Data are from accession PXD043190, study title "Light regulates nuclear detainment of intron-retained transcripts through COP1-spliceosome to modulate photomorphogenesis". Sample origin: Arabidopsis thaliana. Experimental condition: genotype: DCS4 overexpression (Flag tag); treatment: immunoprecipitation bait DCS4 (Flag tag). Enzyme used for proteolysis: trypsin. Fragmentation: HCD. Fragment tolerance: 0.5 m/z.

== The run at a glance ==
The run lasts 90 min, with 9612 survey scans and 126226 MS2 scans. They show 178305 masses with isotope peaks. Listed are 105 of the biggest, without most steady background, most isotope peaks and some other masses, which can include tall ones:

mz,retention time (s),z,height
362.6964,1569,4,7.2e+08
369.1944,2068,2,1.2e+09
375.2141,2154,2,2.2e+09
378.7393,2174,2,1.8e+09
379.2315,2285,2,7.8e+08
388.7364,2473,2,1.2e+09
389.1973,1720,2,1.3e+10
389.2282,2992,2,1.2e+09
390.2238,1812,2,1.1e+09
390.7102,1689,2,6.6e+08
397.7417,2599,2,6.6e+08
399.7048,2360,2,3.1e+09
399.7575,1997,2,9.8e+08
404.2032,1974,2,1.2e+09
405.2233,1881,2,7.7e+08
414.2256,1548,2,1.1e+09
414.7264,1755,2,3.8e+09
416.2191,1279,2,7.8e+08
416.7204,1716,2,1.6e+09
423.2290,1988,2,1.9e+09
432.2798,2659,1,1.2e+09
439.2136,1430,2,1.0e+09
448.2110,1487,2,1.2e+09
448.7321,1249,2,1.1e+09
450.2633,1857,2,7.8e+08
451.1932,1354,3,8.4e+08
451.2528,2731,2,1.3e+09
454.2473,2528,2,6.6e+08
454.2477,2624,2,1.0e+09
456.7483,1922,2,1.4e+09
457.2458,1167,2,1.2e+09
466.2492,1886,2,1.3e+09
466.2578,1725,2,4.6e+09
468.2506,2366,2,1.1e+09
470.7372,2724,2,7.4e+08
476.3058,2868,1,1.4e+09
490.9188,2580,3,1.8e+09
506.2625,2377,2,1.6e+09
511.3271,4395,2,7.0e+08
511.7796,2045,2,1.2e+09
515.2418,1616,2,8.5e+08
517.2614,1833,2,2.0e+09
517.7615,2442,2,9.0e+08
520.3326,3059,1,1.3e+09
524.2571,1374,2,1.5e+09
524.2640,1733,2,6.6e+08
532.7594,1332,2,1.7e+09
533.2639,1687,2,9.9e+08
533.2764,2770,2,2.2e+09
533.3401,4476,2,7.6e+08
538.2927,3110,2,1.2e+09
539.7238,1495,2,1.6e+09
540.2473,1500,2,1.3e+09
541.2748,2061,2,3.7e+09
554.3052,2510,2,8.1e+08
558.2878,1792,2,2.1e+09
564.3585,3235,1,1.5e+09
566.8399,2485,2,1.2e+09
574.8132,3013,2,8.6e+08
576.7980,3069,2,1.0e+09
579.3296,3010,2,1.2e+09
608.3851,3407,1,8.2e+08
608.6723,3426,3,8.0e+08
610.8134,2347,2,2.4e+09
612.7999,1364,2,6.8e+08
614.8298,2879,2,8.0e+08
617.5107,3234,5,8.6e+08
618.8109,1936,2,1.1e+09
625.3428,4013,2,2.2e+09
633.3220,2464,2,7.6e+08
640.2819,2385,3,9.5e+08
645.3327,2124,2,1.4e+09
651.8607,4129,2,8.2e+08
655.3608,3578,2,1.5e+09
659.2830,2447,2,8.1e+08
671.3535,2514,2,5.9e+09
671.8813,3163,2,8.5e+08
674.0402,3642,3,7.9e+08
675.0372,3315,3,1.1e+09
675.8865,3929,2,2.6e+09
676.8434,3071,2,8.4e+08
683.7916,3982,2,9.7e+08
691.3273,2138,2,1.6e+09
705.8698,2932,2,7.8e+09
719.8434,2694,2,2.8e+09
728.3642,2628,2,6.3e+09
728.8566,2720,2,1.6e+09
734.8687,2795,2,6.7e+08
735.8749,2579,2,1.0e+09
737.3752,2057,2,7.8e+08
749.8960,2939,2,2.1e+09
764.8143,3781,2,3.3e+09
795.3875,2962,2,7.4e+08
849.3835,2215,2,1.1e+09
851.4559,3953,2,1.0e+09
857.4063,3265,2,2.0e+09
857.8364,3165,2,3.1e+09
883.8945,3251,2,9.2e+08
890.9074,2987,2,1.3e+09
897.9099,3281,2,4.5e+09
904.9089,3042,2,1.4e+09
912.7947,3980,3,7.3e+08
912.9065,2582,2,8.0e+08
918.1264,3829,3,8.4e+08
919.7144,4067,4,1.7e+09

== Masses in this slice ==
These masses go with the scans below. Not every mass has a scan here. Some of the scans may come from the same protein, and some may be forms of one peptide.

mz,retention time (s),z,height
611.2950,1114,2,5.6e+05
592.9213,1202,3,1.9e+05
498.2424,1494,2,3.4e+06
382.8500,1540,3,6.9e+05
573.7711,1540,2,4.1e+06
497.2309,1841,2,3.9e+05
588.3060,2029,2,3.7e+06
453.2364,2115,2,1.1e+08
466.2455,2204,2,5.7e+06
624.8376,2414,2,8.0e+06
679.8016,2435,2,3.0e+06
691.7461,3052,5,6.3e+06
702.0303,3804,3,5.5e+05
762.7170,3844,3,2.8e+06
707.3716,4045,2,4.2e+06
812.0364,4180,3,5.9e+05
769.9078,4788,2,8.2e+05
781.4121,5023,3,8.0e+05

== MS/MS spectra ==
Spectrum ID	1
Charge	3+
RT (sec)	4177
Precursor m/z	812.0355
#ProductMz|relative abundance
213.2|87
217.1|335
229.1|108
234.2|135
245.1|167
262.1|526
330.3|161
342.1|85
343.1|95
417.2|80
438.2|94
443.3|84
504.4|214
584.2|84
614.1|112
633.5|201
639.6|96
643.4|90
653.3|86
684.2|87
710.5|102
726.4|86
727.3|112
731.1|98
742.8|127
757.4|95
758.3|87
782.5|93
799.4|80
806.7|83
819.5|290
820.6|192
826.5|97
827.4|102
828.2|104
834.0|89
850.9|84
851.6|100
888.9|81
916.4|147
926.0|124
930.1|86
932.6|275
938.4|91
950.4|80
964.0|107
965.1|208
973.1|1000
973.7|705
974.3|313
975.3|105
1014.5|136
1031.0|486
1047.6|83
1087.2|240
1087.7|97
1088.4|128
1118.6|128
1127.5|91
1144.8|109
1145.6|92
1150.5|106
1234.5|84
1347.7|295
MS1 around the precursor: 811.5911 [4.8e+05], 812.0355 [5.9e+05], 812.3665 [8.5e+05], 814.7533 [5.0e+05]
Shortlist:
  FNLDPFSEHNDADLWESLER [almost certain, 99%]
From: ABC transporter C family member 1 (ABCC1, Q9C8G9)
Peak identities: 973.1: y16++, 262.1: b2+, 1347.7: y11+, 819.5: y6+, 932.6: y7+, 1087.2: y18++, 504.4: y4+, 633.5: y5+, 820.6: y6+ iso1, 234.2: a2+, 1118.6: y9+, 742.8: y12++ or b13-H2O++, 850.9: y14++, 1047.6: y8+, 950.4: b8+, 417.2: y3+, 799.4: b14-H2O++

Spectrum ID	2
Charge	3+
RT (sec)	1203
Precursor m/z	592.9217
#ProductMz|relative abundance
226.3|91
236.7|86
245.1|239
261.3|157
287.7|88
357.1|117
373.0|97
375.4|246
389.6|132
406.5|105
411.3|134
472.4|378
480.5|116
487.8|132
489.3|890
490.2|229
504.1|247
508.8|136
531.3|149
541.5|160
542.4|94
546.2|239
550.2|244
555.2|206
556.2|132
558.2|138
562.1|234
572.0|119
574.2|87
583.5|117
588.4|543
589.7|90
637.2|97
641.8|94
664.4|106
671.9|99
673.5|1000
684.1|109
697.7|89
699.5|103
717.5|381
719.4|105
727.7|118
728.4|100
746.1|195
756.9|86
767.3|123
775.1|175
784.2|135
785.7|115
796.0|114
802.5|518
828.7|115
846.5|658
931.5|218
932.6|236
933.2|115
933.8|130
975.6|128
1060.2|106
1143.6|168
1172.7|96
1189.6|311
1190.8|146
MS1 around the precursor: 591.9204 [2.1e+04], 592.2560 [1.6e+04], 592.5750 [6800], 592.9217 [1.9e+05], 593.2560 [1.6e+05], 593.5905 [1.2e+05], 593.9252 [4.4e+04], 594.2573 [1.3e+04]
Shortlist:
  KEGNEDEEEEVNGGNK [almost certain, 99%]
From: Protein RDM16 (RDM16, Q9C7E7)
Peak identities: 673.5: b6+, 489.3: y5+, 846.5: y8+, 588.4: y6+, 802.5: b7+, 717.5: y7+, 472.4: y5-NH3+, 1189.6: b10+, 375.4: y4+, 490.2: y5+ iso1, 931.5: b8+, 261.3: y2+, 1190.8: b10+ iso1, 975.6: y9+, 699.5: y7-H2O+

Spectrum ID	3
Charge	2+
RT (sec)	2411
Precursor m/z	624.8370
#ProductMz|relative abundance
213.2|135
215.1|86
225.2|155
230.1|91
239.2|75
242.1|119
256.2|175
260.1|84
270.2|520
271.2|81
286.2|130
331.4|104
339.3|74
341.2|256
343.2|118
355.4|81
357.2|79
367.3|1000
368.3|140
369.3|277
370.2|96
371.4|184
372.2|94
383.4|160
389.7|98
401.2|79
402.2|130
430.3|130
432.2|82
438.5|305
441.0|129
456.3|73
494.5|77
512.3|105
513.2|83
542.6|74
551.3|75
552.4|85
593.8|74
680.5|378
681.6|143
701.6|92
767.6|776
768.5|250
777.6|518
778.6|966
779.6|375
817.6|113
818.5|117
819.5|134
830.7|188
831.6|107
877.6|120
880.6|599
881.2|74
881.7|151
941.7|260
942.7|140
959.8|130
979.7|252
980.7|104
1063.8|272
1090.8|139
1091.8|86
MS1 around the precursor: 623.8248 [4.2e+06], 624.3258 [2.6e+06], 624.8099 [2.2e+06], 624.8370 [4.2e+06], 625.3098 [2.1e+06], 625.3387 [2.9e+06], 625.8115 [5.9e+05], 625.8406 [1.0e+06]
Shortlist:
  IGVVLSGGQAPGGH [almost certain, 99%]
From: Pyrophosphate--fructose 6-phosphate 1-phosphotransferase subunit beta 1 (PFP-BETA1, Q8W4M5) (or a close relative)
Peak identities: 367.3: y4+, 767.6: y9+, 880.6: y10+, 270.2: y3+ or b3+, 680.5: y8+, 438.5: y5+, 369.3: b4+, 979.7: y11+ or b11+, 768.5: y9+ iso1, 681.6: y8+ iso1, 368.3: y4+ iso1, 213.2: y2+, 441.0: y10++, 370.2: b4+ iso1, 551.3: b6-H2O+

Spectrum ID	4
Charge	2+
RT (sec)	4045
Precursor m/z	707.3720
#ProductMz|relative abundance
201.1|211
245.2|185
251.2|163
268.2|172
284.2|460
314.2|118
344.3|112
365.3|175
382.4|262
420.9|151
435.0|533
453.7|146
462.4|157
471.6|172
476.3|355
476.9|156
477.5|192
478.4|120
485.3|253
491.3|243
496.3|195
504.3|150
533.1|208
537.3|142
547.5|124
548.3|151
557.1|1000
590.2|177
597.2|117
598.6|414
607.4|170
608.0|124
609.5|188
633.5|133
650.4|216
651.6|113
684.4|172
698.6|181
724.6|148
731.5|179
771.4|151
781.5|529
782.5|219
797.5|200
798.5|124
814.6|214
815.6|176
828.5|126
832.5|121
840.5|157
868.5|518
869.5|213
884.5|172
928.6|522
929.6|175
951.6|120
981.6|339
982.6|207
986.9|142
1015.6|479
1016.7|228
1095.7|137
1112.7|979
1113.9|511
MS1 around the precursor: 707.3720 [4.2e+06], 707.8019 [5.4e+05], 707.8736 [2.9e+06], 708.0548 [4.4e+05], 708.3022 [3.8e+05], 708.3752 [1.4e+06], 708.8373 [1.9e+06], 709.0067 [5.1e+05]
Shortlist:
  LSTPSFGDLNHLI [almost certain, 99%]
From: Tubulin beta-7 chain (TUBB7, P29515) (or a close relative)
Peak identities: 557.1: y10++, 1112.7: y10+, 781.5: y7+, 928.6: y8+, 1113.9: y10+ iso1, 1015.6: y9+, 284.2: b3-H2O+, 382.4: y3+, 1016.7: y9+ iso1, 782.5: y7+ iso1, 201.1: b2+, 496.3: y4+, 609.5: y5+, 245.2: y2+, 698.6: precursor-H2O++, 929.6: y8+ iso1, 724.6: y6+, 1095.7: y10-NH3+, 633.5: b6+

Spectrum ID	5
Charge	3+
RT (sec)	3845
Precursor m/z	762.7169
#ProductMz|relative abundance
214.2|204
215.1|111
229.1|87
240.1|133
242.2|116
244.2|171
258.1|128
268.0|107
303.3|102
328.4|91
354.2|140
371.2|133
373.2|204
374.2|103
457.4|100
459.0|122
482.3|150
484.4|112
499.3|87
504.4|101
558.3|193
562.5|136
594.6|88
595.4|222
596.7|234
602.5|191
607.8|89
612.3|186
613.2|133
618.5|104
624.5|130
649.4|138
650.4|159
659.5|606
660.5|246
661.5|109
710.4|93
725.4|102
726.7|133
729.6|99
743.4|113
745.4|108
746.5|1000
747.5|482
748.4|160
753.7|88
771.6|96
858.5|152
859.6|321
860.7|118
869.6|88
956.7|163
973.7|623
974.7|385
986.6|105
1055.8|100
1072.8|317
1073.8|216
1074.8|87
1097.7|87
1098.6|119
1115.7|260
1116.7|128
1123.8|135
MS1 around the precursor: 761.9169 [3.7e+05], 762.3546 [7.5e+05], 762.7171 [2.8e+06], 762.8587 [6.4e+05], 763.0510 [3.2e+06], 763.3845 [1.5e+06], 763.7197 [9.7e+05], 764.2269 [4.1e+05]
Shortlist:
  QIEQLMDQEVVNLSGGELQR [almost certain, 99%]
From: ABC transporter E family member 2 (ABCE2, Q8LPJ4)
Peak identities: 746.5: y7+, 973.7: y9+, 659.5: y6+, 747.5: y7+ iso1, 974.7: y9+ iso1, 859.6: y8+, 1072.8: y10+, 1115.7: b9+, 660.5: y6+ iso1, 595.4: b5-NH3+, 1073.8: y10+ iso1, 214.2: a2+, 602.5: y5+, 858.5: b7+, 482.3: b4-NH3+, 371.2: b3+, 1116.7: b9+ iso1, 1098.6: b9-NH3+, 860.7: y8+ iso1, 986.6: b8+, 303.3: y2+, 607.8: b10++, 499.3: b4+

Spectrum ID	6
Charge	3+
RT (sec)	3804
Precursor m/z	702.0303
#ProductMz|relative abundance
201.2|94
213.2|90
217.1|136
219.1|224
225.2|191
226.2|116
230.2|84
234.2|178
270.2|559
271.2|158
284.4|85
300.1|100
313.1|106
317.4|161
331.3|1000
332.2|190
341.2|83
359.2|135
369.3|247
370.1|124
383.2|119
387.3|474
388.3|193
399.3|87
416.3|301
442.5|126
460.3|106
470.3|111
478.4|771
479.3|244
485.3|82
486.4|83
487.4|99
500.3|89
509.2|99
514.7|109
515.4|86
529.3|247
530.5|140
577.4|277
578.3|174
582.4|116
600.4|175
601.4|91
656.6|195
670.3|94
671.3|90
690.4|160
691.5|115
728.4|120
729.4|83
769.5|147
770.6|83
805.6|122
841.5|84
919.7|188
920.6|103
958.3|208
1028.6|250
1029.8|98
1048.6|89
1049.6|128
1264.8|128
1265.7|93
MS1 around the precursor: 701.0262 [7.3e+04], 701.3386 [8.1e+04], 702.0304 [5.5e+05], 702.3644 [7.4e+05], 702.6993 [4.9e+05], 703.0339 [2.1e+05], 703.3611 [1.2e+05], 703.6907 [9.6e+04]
Shortlist:
  AVVLGESLASEENDLVFPSK [almost certain, 99%]
From: Acetyl-coenzyme A synthetase, chloroplastic/glyoxysomal (ACS, B9DGD6)
Peak identities: 331.3: y3+, 478.4: y4+, 270.2: b3+, 577.4: y5+, 479.3: y4+ iso1, 656.6: b7+, 919.7: y8+, 234.2: y2+, 690.4: y6+, 769.5: b8+, 1264.8: y11+, 805.6: y7+, 383.2: b4+, 460.3: y4-H2O+ or y8++, 920.6: y8+ iso1, 1265.7: y11+ iso1, 1048.6: y9+, 770.6: b8+ iso1

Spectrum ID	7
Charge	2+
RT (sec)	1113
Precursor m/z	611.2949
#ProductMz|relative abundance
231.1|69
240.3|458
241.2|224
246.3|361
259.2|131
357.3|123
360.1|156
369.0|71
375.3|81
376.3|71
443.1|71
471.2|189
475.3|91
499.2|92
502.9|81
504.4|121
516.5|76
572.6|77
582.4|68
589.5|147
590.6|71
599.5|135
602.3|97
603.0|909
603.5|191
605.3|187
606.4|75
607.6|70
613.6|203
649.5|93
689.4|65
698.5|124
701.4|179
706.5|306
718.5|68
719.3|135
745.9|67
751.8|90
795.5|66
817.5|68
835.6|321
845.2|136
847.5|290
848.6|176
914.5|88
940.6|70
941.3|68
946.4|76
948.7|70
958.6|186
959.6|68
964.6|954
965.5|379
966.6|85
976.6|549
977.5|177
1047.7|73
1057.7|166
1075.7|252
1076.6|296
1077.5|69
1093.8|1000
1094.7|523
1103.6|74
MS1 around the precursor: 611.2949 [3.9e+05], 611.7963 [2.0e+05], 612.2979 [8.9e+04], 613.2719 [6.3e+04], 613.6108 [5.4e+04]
Shortlist:
  KEEETTEEVK [almost certain, 99%]
From: Protein disulfide isomerase-like 1-1 (PDIL1-1, Q9XI01)
Peak identities: 1093.8: y9+, 964.6: y8+, 976.6: b8+, 1094.7: y9+ iso1, 240.3: b2-H2O+, 965.5: y8+ iso1, 246.3: y2+, 835.6: y7+, 706.5: y6+, 1076.6: y9-NH3+, 847.5: b7+, 1075.7: b9+, 605.3: y5+, 958.6: b8-H2O+, 701.4: b6-NH3+, 977.5: b8+ iso1, 848.6: b7+ iso1, 1057.7: b9-H2O+, 599.5: b5-H2O+, 357.3: y3-H2O+, 504.4: y4+, 602.3: precursor-H2O++, 499.2: b4-NH3+, 375.3: y3+, 516.5: b4+, 606.4: y5+ iso1, 1047.7: a9+, 1077.5: y9-NH3+ iso1, 718.5: b6+, 817.5: y7-H2O+, 689.4: y6-NH3+

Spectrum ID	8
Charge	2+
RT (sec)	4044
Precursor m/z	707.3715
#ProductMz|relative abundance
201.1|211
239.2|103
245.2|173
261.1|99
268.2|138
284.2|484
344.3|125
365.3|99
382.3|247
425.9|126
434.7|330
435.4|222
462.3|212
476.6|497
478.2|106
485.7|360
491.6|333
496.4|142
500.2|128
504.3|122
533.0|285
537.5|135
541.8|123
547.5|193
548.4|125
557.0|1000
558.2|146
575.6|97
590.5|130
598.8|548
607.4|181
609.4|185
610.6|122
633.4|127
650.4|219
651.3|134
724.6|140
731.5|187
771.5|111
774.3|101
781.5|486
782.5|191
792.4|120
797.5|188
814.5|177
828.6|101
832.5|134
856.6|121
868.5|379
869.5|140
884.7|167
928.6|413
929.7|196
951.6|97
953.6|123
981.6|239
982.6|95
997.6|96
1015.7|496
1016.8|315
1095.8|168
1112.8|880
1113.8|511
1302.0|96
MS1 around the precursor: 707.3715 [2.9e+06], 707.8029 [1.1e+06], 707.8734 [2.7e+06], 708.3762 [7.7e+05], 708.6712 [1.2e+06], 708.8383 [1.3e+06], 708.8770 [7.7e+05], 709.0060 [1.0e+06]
Same precursor as scan 4 and at about the same time. Shared peaks include scan 4's y4+, y5+, y6+, y7+, y8+, y9+, y10+ and y10++.
Shortlist:
  LSTPSFGDLNHLI [almost certain, 99%]
From: Tubulin beta-7 chain (TUBB7, P29515) (or a close relative)
Peak identities: 557.0: y10++, 1112.8: y10+, 1113.8: y10+ iso1, 1015.7: y9+, 781.5: y7+, 284.2: b3-H2O+, 928.6: y8+, 1016.8: y9+ iso1, 382.3: y3+, 201.1: b2+, 929.7: y8+ iso1, 782.5: y7+ iso1, 609.4: y5+, 607.4: y11++, 245.2: y2+, 496.4: y4+, 724.6: y6+, 633.4: b6+, 997.6: y9-H2O+

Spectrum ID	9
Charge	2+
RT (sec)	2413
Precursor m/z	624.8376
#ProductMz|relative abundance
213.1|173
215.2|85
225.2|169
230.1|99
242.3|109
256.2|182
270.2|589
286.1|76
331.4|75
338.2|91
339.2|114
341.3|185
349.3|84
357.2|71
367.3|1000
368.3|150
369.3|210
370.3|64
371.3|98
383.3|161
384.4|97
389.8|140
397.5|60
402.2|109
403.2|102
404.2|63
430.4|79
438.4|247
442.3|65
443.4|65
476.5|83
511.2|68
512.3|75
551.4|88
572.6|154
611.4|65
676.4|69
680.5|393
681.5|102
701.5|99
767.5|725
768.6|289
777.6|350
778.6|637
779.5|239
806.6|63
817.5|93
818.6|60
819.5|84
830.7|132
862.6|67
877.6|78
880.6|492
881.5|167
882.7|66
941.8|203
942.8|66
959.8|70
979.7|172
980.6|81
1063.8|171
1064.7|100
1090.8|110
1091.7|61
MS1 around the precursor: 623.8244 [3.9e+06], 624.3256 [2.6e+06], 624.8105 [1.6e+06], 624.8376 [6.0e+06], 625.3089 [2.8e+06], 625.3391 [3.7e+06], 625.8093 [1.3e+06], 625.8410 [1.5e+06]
Same precursor as scan 3 and at about the same time. The peaks in common include that scan's b4+, y2+, y4+, y5+, y8+, y9+ and y10+.
Shortlist:
  IGVVLSGGQAPGGH [almost certain, 99%]
From: Pyrophosphate--fructose 6-phosphate 1-phosphotransferase subunit beta 1 (PFP-BETA1, Q8W4M5) (or a close relative)
Peak identities: 367.3: y4+, 767.5: y9+, 270.2: y3+ or b3+, 880.6: y10+, 680.5: y8+, 768.6: y9+ iso1, 438.4: y5+, 369.3: b4+, 213.1: y2+, 979.7: y11+ or b11+, 881.5: y10+ iso1, 368.3: y4+ iso1, 242.3: a3+, 681.5: y8+ iso1, 551.4: b6-H2O+, 349.3: y4-H2O+, 862.6: y10-H2O+, 370.3: b4+ iso1

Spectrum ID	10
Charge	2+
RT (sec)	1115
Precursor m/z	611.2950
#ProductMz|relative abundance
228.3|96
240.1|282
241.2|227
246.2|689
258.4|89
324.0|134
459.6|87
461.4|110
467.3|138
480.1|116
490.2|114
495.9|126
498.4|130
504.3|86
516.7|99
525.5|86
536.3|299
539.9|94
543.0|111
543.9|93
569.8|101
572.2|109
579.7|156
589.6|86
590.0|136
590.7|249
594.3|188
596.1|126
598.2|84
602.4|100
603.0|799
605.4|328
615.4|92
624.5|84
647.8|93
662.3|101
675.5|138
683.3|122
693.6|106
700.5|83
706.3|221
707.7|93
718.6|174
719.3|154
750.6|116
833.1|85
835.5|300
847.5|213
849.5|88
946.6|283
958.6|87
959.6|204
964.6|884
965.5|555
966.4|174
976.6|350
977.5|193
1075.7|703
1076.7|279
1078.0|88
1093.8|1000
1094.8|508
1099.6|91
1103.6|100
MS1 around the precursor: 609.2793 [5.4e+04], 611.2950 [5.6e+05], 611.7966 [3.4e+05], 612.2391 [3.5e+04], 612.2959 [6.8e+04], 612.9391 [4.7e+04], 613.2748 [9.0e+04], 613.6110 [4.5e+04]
Same precursor as scan 7 and at about the same time. The peaks in common include that scan's b9+, y2+, y4+, y5+, y6+, y7+, y8+ and y9+.
Shortlist:
  KEEETTEEVK [almost certain, 99%]
From: Protein disulfide isomerase-like 1-1 (PDIL1-1, Q9XI01)
Peak identities: 1093.8: y9+, 964.6: y8+, 1075.7: b9+, 246.2: y2+, 965.5: y8+ iso1, 1094.8: y9+ iso1, 976.6: b8+, 605.4: y5+, 835.5: y7+, 946.6: y8-H2O+, 1076.7: b9+ iso1, 706.3: y6+, 847.5: b7+, 959.6: b8-NH3+, 977.5: b8+ iso1, 718.6: b6+, 498.4: b4-H2O+, 602.4: precursor-H2O++, 228.3: y2-H2O+, 258.4: b2+, 958.6: b8-H2O+, 504.3: y4+, 700.5: b6-H2O+

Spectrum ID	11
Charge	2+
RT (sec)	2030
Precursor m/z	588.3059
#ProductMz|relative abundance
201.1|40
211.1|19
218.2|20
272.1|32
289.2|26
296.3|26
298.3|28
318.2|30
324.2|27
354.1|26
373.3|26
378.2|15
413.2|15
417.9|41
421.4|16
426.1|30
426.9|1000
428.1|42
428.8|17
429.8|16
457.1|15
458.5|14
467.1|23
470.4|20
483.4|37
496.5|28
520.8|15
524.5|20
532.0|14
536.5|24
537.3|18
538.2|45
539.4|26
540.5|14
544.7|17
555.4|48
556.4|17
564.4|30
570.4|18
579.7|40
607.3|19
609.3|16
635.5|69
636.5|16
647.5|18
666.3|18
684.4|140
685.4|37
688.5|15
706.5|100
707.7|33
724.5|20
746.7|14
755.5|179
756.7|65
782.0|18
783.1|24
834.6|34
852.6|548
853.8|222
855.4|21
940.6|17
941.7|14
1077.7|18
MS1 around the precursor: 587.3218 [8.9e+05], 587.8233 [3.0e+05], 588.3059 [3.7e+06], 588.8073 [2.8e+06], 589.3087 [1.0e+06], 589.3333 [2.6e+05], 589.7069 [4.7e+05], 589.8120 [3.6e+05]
Shortlist:
  (-17.03)-QVIPAEEHAAK [almost certain, 99%]
From: Carboxyvinyl-carboxyphosphonate phosphorylmutase, chloroplastic (At1g77060, O49290)
Peak identities: 426.9: y8++, 852.6: y8+, 853.8: y8+ iso1, 755.5: y7+, 684.4: y6+, 555.4: y5+, 483.4: y9++, 685.4: y6+ iso1, 834.6: y8-H2O+, 324.2: b3+, 296.3: a3+, 289.2: y3+, 556.4: y5+ iso1

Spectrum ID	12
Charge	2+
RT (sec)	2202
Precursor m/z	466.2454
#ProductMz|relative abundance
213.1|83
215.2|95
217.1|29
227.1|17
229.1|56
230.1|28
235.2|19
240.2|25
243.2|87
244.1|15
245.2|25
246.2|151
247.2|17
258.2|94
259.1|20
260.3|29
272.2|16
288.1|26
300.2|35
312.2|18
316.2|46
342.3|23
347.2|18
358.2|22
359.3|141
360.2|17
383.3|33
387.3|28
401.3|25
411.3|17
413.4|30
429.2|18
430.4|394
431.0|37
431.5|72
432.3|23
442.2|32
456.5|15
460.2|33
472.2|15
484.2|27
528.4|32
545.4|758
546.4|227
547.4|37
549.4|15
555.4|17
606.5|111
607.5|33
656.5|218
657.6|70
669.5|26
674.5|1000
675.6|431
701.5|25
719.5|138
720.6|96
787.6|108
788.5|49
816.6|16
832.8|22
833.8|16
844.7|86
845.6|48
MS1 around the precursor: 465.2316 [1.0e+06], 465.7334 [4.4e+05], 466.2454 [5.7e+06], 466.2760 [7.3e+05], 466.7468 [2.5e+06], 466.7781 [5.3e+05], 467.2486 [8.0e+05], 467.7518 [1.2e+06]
Shortlist:
  SGLEDAIAR [almost certain, 99%]
From: Carboxyvinyl-carboxyphosphonate phosphorylmutase, chloroplastic (At1g77060, O49290)
Peak identities: 674.5: y6+, 545.4: y5+, 675.6: y6+ iso1, 430.4: y4+, 546.4: y5+ iso1, 656.5: y6-H2O+, 246.2: y2+, 359.3: y3+, 787.6: y7+, 258.2: b3+, 844.7: y8+, 657.6: y6-H2O+ iso1, 229.1: y2-NH3+, 788.5: y7+ iso1, 845.6: y8+ iso1, 528.4: y5-NH3+, 413.4: y4-NH3+, 387.3: b4+, 484.2: b5-H2O+, 240.2: b3-H2O+, 342.3: y3-NH3+, 360.2: y3+ iso1

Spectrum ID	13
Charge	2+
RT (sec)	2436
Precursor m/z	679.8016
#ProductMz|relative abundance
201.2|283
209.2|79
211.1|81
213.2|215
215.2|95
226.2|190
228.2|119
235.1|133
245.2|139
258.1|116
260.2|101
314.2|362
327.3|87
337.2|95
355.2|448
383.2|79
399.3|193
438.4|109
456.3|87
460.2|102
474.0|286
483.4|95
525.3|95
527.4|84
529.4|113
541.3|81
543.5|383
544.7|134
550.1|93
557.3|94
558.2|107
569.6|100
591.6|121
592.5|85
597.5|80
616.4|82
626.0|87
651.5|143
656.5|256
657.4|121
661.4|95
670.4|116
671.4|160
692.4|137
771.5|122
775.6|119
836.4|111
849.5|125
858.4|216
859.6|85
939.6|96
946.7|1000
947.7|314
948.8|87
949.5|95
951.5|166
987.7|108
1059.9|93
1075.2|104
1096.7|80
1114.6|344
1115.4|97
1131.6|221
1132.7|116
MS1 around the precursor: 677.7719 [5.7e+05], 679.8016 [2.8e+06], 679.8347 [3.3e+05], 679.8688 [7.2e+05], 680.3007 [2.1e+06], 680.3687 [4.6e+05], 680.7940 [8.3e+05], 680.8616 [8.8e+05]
Shortlist:
  LNGSESDIGSWGH [almost certain, 99%]
From: 26S proteasome non-ATPase regulatory subunit 2 homolog B (RPN1B, Q6XJG8)
Peak identities: 355.2: b4-NH3+, 543.5: y5+, 656.5: y6+, 1131.6: y11+, 858.4: y8+, 213.2: y2+, 399.3: y3+, 544.7: y5+ iso1, 771.5: y7+, 657.4: y6+ iso1, 228.2: b2+, 1132.7: y11+ iso1, 987.7: y9+, 483.4: b5-H2O+, 859.6: y8+ iso1, 211.1: b2-NH3+

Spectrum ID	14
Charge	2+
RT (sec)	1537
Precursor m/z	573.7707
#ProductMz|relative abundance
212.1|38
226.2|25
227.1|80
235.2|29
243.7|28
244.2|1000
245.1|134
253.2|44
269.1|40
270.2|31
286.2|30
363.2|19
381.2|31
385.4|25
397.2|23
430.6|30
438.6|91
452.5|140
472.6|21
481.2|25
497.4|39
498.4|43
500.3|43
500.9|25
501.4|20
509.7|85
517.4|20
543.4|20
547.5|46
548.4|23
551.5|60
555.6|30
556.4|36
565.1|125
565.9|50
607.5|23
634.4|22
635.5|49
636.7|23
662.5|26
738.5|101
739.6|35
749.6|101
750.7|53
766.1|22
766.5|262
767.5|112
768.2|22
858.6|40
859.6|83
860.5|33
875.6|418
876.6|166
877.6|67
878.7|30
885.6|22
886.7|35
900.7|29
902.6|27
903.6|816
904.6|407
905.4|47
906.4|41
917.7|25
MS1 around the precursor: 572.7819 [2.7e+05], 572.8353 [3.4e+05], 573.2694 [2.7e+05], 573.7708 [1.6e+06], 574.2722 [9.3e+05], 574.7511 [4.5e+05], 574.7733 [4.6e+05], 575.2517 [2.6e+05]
Shortlist:
  IRDSYMHPQ [almost certain, 99%]
From: ABC transporter E family member 2 (ABCE2, Q8LPJ4)
Peak identities: 244.2: y2+, 903.6: b7+, 904.6: b7+ iso1, 766.5: b6+, 452.5: b7++, 565.1: precursor-H2O++, 767.5: b6+ iso1, 738.5: a6+, 749.6: b6-NH3+, 859.6: y7-H2O+, 227.1: y2-NH3+, 750.7: b6-NH3+ iso1, 635.5: b5+, 253.2: b2-NH3+, 381.2: y3+, 385.4: b3+, 636.7: b5+ iso1, 885.6: b7-H2O+, 363.2: y3-H2O+

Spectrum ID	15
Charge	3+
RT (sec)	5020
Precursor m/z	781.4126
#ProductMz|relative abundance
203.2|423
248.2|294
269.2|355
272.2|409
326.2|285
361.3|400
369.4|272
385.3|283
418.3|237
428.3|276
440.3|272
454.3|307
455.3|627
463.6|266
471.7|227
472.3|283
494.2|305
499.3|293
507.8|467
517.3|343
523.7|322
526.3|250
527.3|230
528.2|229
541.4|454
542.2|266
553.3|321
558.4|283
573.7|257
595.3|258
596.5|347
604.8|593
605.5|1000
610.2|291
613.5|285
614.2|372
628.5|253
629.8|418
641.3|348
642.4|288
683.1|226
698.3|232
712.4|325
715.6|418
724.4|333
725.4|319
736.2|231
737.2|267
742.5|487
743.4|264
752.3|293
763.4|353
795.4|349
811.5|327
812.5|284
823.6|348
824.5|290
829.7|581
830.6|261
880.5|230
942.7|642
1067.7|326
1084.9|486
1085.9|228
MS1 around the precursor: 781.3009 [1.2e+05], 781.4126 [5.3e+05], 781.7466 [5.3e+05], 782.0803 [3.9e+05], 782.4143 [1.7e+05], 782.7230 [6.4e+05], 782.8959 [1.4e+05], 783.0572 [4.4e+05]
Shortlist:
  TGLISSVGNLAAPVEEWTVGGTAL [highly likely, 90%]
From: Pyrophosphate--fructose 6-phosphate 1-phosphotransferase subunit beta 1 (PFP-BETA1, Q8W4M5) (or a close relative)
Peak identities: 942.7: b10+, 829.7: b9+, 1084.9: b12+, 203.2: y2+, 715.6: b8+, 272.2: b3+, 361.3: y4+, 641.3: b14++, 517.3: y6+, 499.3: y6-H2O+, 385.3: b4+, 472.3: b5+, 830.6: b9+ iso1, 418.3: y5+, 1085.9: b12+ iso1

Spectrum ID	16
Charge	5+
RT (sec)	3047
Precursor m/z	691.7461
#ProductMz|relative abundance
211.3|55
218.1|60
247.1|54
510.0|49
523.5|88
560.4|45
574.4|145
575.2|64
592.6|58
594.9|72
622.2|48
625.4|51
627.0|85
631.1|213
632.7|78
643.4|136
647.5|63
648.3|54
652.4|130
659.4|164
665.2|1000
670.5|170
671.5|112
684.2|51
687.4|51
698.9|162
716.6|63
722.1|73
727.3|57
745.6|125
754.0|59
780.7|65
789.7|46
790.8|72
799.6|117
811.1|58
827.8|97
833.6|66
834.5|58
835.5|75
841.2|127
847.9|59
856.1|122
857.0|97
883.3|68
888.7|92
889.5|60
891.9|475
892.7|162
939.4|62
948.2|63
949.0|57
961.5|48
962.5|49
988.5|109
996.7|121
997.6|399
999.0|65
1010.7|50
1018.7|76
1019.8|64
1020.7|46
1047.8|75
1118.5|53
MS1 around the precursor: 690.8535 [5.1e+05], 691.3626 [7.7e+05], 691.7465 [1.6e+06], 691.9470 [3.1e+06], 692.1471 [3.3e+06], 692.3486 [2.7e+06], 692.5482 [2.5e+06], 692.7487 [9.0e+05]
Shortlist:
  GDIHQ(+0.98)GPAVIGLAMVAM(+15.99)SEELGLDMEIRSLER [about even, 55%]
  GDIHQGPAVIGLAMVAM(+15.99)SEELGLDMEIRSLER via the M+1 peak [less likely, 25%]
The 1 Da shift has two readings: isotope or deamidation.
From: 26S proteasome non-ATPase regulatory subunit 2 homolog B (RPN1B, Q6XJG8), if the peptide is right
Peak identities, taking the likeliest candidate: 997.6: y17++, 698.9: y18+++, 643.4: y5-NH3+, 948.2: b19++

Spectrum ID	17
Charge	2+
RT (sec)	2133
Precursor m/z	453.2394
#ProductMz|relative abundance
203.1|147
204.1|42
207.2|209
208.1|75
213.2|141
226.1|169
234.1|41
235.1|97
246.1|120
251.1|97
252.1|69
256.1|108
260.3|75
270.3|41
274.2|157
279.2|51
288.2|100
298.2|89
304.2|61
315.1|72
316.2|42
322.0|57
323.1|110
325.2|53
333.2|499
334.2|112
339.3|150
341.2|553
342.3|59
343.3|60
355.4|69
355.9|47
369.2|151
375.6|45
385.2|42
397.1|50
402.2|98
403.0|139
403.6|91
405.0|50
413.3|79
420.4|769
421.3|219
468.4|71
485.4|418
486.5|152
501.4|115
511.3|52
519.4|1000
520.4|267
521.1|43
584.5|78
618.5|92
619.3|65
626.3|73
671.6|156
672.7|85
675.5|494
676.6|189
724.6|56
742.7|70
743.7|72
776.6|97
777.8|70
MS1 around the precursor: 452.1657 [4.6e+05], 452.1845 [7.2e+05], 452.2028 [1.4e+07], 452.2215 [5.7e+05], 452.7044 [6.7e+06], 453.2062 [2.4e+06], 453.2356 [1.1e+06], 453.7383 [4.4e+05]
Shortlist:
  ETGVVSWK [almost certain, 99%]
From: ABC transporter C family member 1 (ABCC1, Q9C8G9)
Peak identities: 519.4: y4+, 420.4: y3+, 333.2: y2+, 675.5: y6+, 520.4: y4+ iso1, 421.3: y3+ iso1, 676.6: y6+ iso1, 369.2: b4-H2O+, 213.2: b2-H2O+, 501.4: y4-H2O+, 288.2: b3+, 776.6: y7+, 618.5: y5+, 468.4: b5-H2O+, 270.3: b3-H2O+

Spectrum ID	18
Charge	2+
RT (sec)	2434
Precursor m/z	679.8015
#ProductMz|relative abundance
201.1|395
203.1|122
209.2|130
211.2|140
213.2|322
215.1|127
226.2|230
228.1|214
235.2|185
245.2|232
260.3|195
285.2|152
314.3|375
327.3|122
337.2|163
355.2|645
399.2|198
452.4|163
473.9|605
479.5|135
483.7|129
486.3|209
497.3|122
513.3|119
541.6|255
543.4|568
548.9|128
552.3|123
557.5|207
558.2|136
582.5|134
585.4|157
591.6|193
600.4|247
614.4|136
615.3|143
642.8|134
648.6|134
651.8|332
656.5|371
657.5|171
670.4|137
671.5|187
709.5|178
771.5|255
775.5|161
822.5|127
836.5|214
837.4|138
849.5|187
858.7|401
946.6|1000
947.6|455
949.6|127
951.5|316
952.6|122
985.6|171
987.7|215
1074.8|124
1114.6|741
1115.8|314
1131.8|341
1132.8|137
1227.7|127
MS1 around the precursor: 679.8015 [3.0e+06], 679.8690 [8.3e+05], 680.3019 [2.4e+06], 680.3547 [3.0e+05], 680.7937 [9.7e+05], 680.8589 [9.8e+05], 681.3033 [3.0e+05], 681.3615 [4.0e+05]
Same precursor as scan 13 and at about the same time. The peaks in common include that scan's y2+, y3+, y5+, y6+, y7+, y8+, y9+ and y11+.
Shortlist:
  LNGSESDIGSWGH [almost certain, 99%]
From: 26S proteasome non-ATPase regulatory subunit 2 homolog B (RPN1B, Q6XJG8)
Peak identities: 355.2: b4-NH3+, 543.4: y5+, 858.7: y8+, 656.5: y6+, 1131.8: y11+, 213.2: y2+, 771.5: y7+, 987.7: y9+, 228.1: b2+, 486.3: y4+, 399.2: y3+, 657.5: y6+ iso1, 285.2: b3+, 211.2: b2-NH3+, 1132.8: y11+ iso1, 1227.7: y12-H2O+, 1074.8: y10+

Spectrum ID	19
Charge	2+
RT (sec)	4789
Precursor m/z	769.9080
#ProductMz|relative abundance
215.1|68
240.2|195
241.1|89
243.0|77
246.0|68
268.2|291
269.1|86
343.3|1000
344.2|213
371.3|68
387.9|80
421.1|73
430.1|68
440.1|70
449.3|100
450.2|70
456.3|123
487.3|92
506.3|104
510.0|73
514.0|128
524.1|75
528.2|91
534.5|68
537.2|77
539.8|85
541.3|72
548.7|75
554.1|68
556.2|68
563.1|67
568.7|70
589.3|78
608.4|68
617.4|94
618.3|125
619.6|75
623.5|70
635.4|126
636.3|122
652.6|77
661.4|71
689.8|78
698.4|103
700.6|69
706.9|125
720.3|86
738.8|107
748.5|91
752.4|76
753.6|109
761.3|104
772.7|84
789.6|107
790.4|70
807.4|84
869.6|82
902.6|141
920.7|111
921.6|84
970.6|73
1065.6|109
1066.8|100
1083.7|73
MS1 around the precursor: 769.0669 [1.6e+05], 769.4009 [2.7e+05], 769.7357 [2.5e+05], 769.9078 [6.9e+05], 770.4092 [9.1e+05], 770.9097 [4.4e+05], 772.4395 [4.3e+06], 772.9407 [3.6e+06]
Shortlist:
  LTSGFEITAYIPGIG [almost certain, 99%]
From: Small ribosomal subunit protein uS12cz/uS12cy (rps12-A, P62126)
Peak identities: 343.3: y4+, 902.6: b9-H2O+, 635.4: b6+, 456.3: y5+, 920.7: b9+, 1065.6: b10-H2O+, 506.3: b5+, 617.4: b6-H2O+, 748.5: b7+, 921.6: b9+ iso1, 1083.7: b10+, 215.1: b2+

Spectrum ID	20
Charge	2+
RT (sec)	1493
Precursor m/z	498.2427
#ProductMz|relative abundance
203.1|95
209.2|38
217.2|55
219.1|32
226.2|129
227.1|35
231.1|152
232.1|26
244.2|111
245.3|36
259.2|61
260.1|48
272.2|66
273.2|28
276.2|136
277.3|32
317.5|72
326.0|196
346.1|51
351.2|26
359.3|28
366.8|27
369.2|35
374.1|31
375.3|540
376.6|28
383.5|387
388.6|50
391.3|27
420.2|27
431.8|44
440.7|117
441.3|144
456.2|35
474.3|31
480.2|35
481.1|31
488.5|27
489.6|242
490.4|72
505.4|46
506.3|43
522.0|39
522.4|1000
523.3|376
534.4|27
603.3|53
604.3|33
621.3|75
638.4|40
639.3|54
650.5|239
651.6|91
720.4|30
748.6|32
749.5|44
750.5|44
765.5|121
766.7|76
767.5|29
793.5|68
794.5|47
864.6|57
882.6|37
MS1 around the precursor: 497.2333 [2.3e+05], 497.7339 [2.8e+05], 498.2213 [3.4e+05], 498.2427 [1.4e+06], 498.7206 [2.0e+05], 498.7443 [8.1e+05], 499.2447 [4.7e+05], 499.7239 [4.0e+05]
Shortlist:
  DDDKFVTR [almost certain, 99%]
From: Acetyl-coenzyme A synthetase, chloroplastic/glyoxysomal (ACS, B9DGD6)
Peak identities: 522.4: y4+, 375.3: y3+, 383.5: y6++, 523.3: y4+ iso1, 489.6: precursor-H2O++, 650.5: y5+, 326.0: y5++, 231.1: b2+, 276.2: y2+, 765.5: y6+, 440.7: y7++, 203.1: a2+, 651.6: y5+ iso1, 766.7: y6+ iso1, 621.3: b5+, 603.3: b5-H2O+, 346.1: b3+, 505.4: y4-NH3+, 456.2: b4-H2O+, 474.3: b4+, 720.4: b6+

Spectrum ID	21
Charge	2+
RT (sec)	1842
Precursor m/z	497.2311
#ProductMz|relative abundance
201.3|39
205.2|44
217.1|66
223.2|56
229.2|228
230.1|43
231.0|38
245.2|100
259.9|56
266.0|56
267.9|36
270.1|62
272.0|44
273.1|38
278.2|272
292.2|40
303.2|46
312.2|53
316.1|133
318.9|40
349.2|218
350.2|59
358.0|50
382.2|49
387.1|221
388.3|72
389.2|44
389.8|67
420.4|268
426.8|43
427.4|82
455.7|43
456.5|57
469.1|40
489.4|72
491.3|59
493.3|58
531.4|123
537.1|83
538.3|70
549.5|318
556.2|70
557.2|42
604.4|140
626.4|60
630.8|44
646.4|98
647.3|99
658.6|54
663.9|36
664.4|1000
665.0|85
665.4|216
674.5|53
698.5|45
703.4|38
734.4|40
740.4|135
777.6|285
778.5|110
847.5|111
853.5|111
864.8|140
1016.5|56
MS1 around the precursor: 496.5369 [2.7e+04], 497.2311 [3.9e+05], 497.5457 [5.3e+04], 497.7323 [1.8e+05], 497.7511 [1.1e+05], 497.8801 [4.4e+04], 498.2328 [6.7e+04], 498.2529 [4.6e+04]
Shortlist:
  ESLDEAAMK [almost certain, 99%]
From: Transcriptional corepressor LEUNIG (LUG, Q9FUY2)
Peak identities: 664.4: y6+, 549.5: y5+, 777.6: y7+, 278.2: y2+, 420.4: y4+, 349.2: y3+, 864.8: y8+, 531.4: y5-H2O+, 847.5: b8+, 778.5: y7+ iso1, 647.3: y6-NH3+, 646.4: y6-H2O+, 427.4: b4-H2O+, 556.2: b5-H2O+, 217.1: b2+, 350.2: y3+ iso1, 312.2: b3-H2O+, 698.5: b7-H2O+

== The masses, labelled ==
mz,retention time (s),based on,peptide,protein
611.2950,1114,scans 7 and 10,KEEETTEEVK,PDIL1-1
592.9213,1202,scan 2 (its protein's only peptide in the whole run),KEGNEDEEEEVNGGNK,RDM16 (rests on one peptide)
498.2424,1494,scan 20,DDDKFVTR,ACS
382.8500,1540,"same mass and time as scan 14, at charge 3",IRDSYMHPQ,ABCE2
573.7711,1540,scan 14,IRDSYMHPQ,ABCE2
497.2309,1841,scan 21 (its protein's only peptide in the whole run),ESLDEAAMK,LUG (rests on one peptide)
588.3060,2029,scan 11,(-17.03)-QVIPAEEHAAK,At1g77060
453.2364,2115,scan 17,ETGVVSWK,ABCC1
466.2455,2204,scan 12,SGLEDAIAR,At1g77060
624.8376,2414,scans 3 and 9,IGVVLSGGQAPGGH,PFP-BETA1 (or a close relative)
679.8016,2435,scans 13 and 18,LNGSESDIGSWGH,RPN1B
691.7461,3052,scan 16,GDIHQ(+0.98)GPAVIGLAMVAM(+15.99)SEELGLDMEIRSLER (uncertain),"RPN1B, if the peptide is right"
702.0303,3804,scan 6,AVVLGESLASEENDLVFPSK,ACS
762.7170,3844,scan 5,QIEQLMDQEVVNLSGGELQR,ABCE2
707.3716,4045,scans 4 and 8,LSTPSFGDLNHLI,TUBB7 (or a close relative)
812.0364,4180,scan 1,FNLDPFSEHNDADLWESLER,ABCC1
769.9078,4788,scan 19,LTSGFEITAYIPGIG,rps12-A
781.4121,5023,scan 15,TGLISSVGNLAAPVEEWTVGGTAL,PFP-BETA1 (or a close relative)

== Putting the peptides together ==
- Scans 1 and 17: 2 peptides of ABC transporter C family member 1 (ABCC1, Q9C8G9). These scans cover residues 894-901 and 1330-1349 of its 1622 residues.
- Scans 3, 9 and 15: 2 peptides of Pyrophosphate--fructose 6-phosphate 1-phosphotransferase subunit beta 1 (PFP-BETA1, Q8W4M5). These scans cover residues 98-111 and 471-494 of its 566 residues. Each could also come from a close relative.
- Scans 5 and 14: 2 peptides of ABC transporter E family member 2 (ABCE2, Q8LPJ4). These scans cover residues 438-446 and 456-475 of its 605 residues.
- Scans 6 and 20: 2 peptides of Acetyl-coenzyme A synthetase, chloroplastic/glyoxysomal (ACS, B9DGD6). These scans cover residues 77-96 and 463-470 of its 743 residues.
- Scans 11 and 12: 2 peptides of Carboxyvinyl-carboxyphosphonate phosphorylmutase, chloroplastic (At1g77060, O49290). These scans cover residues 165-175 and 203-211 of its 339 residues.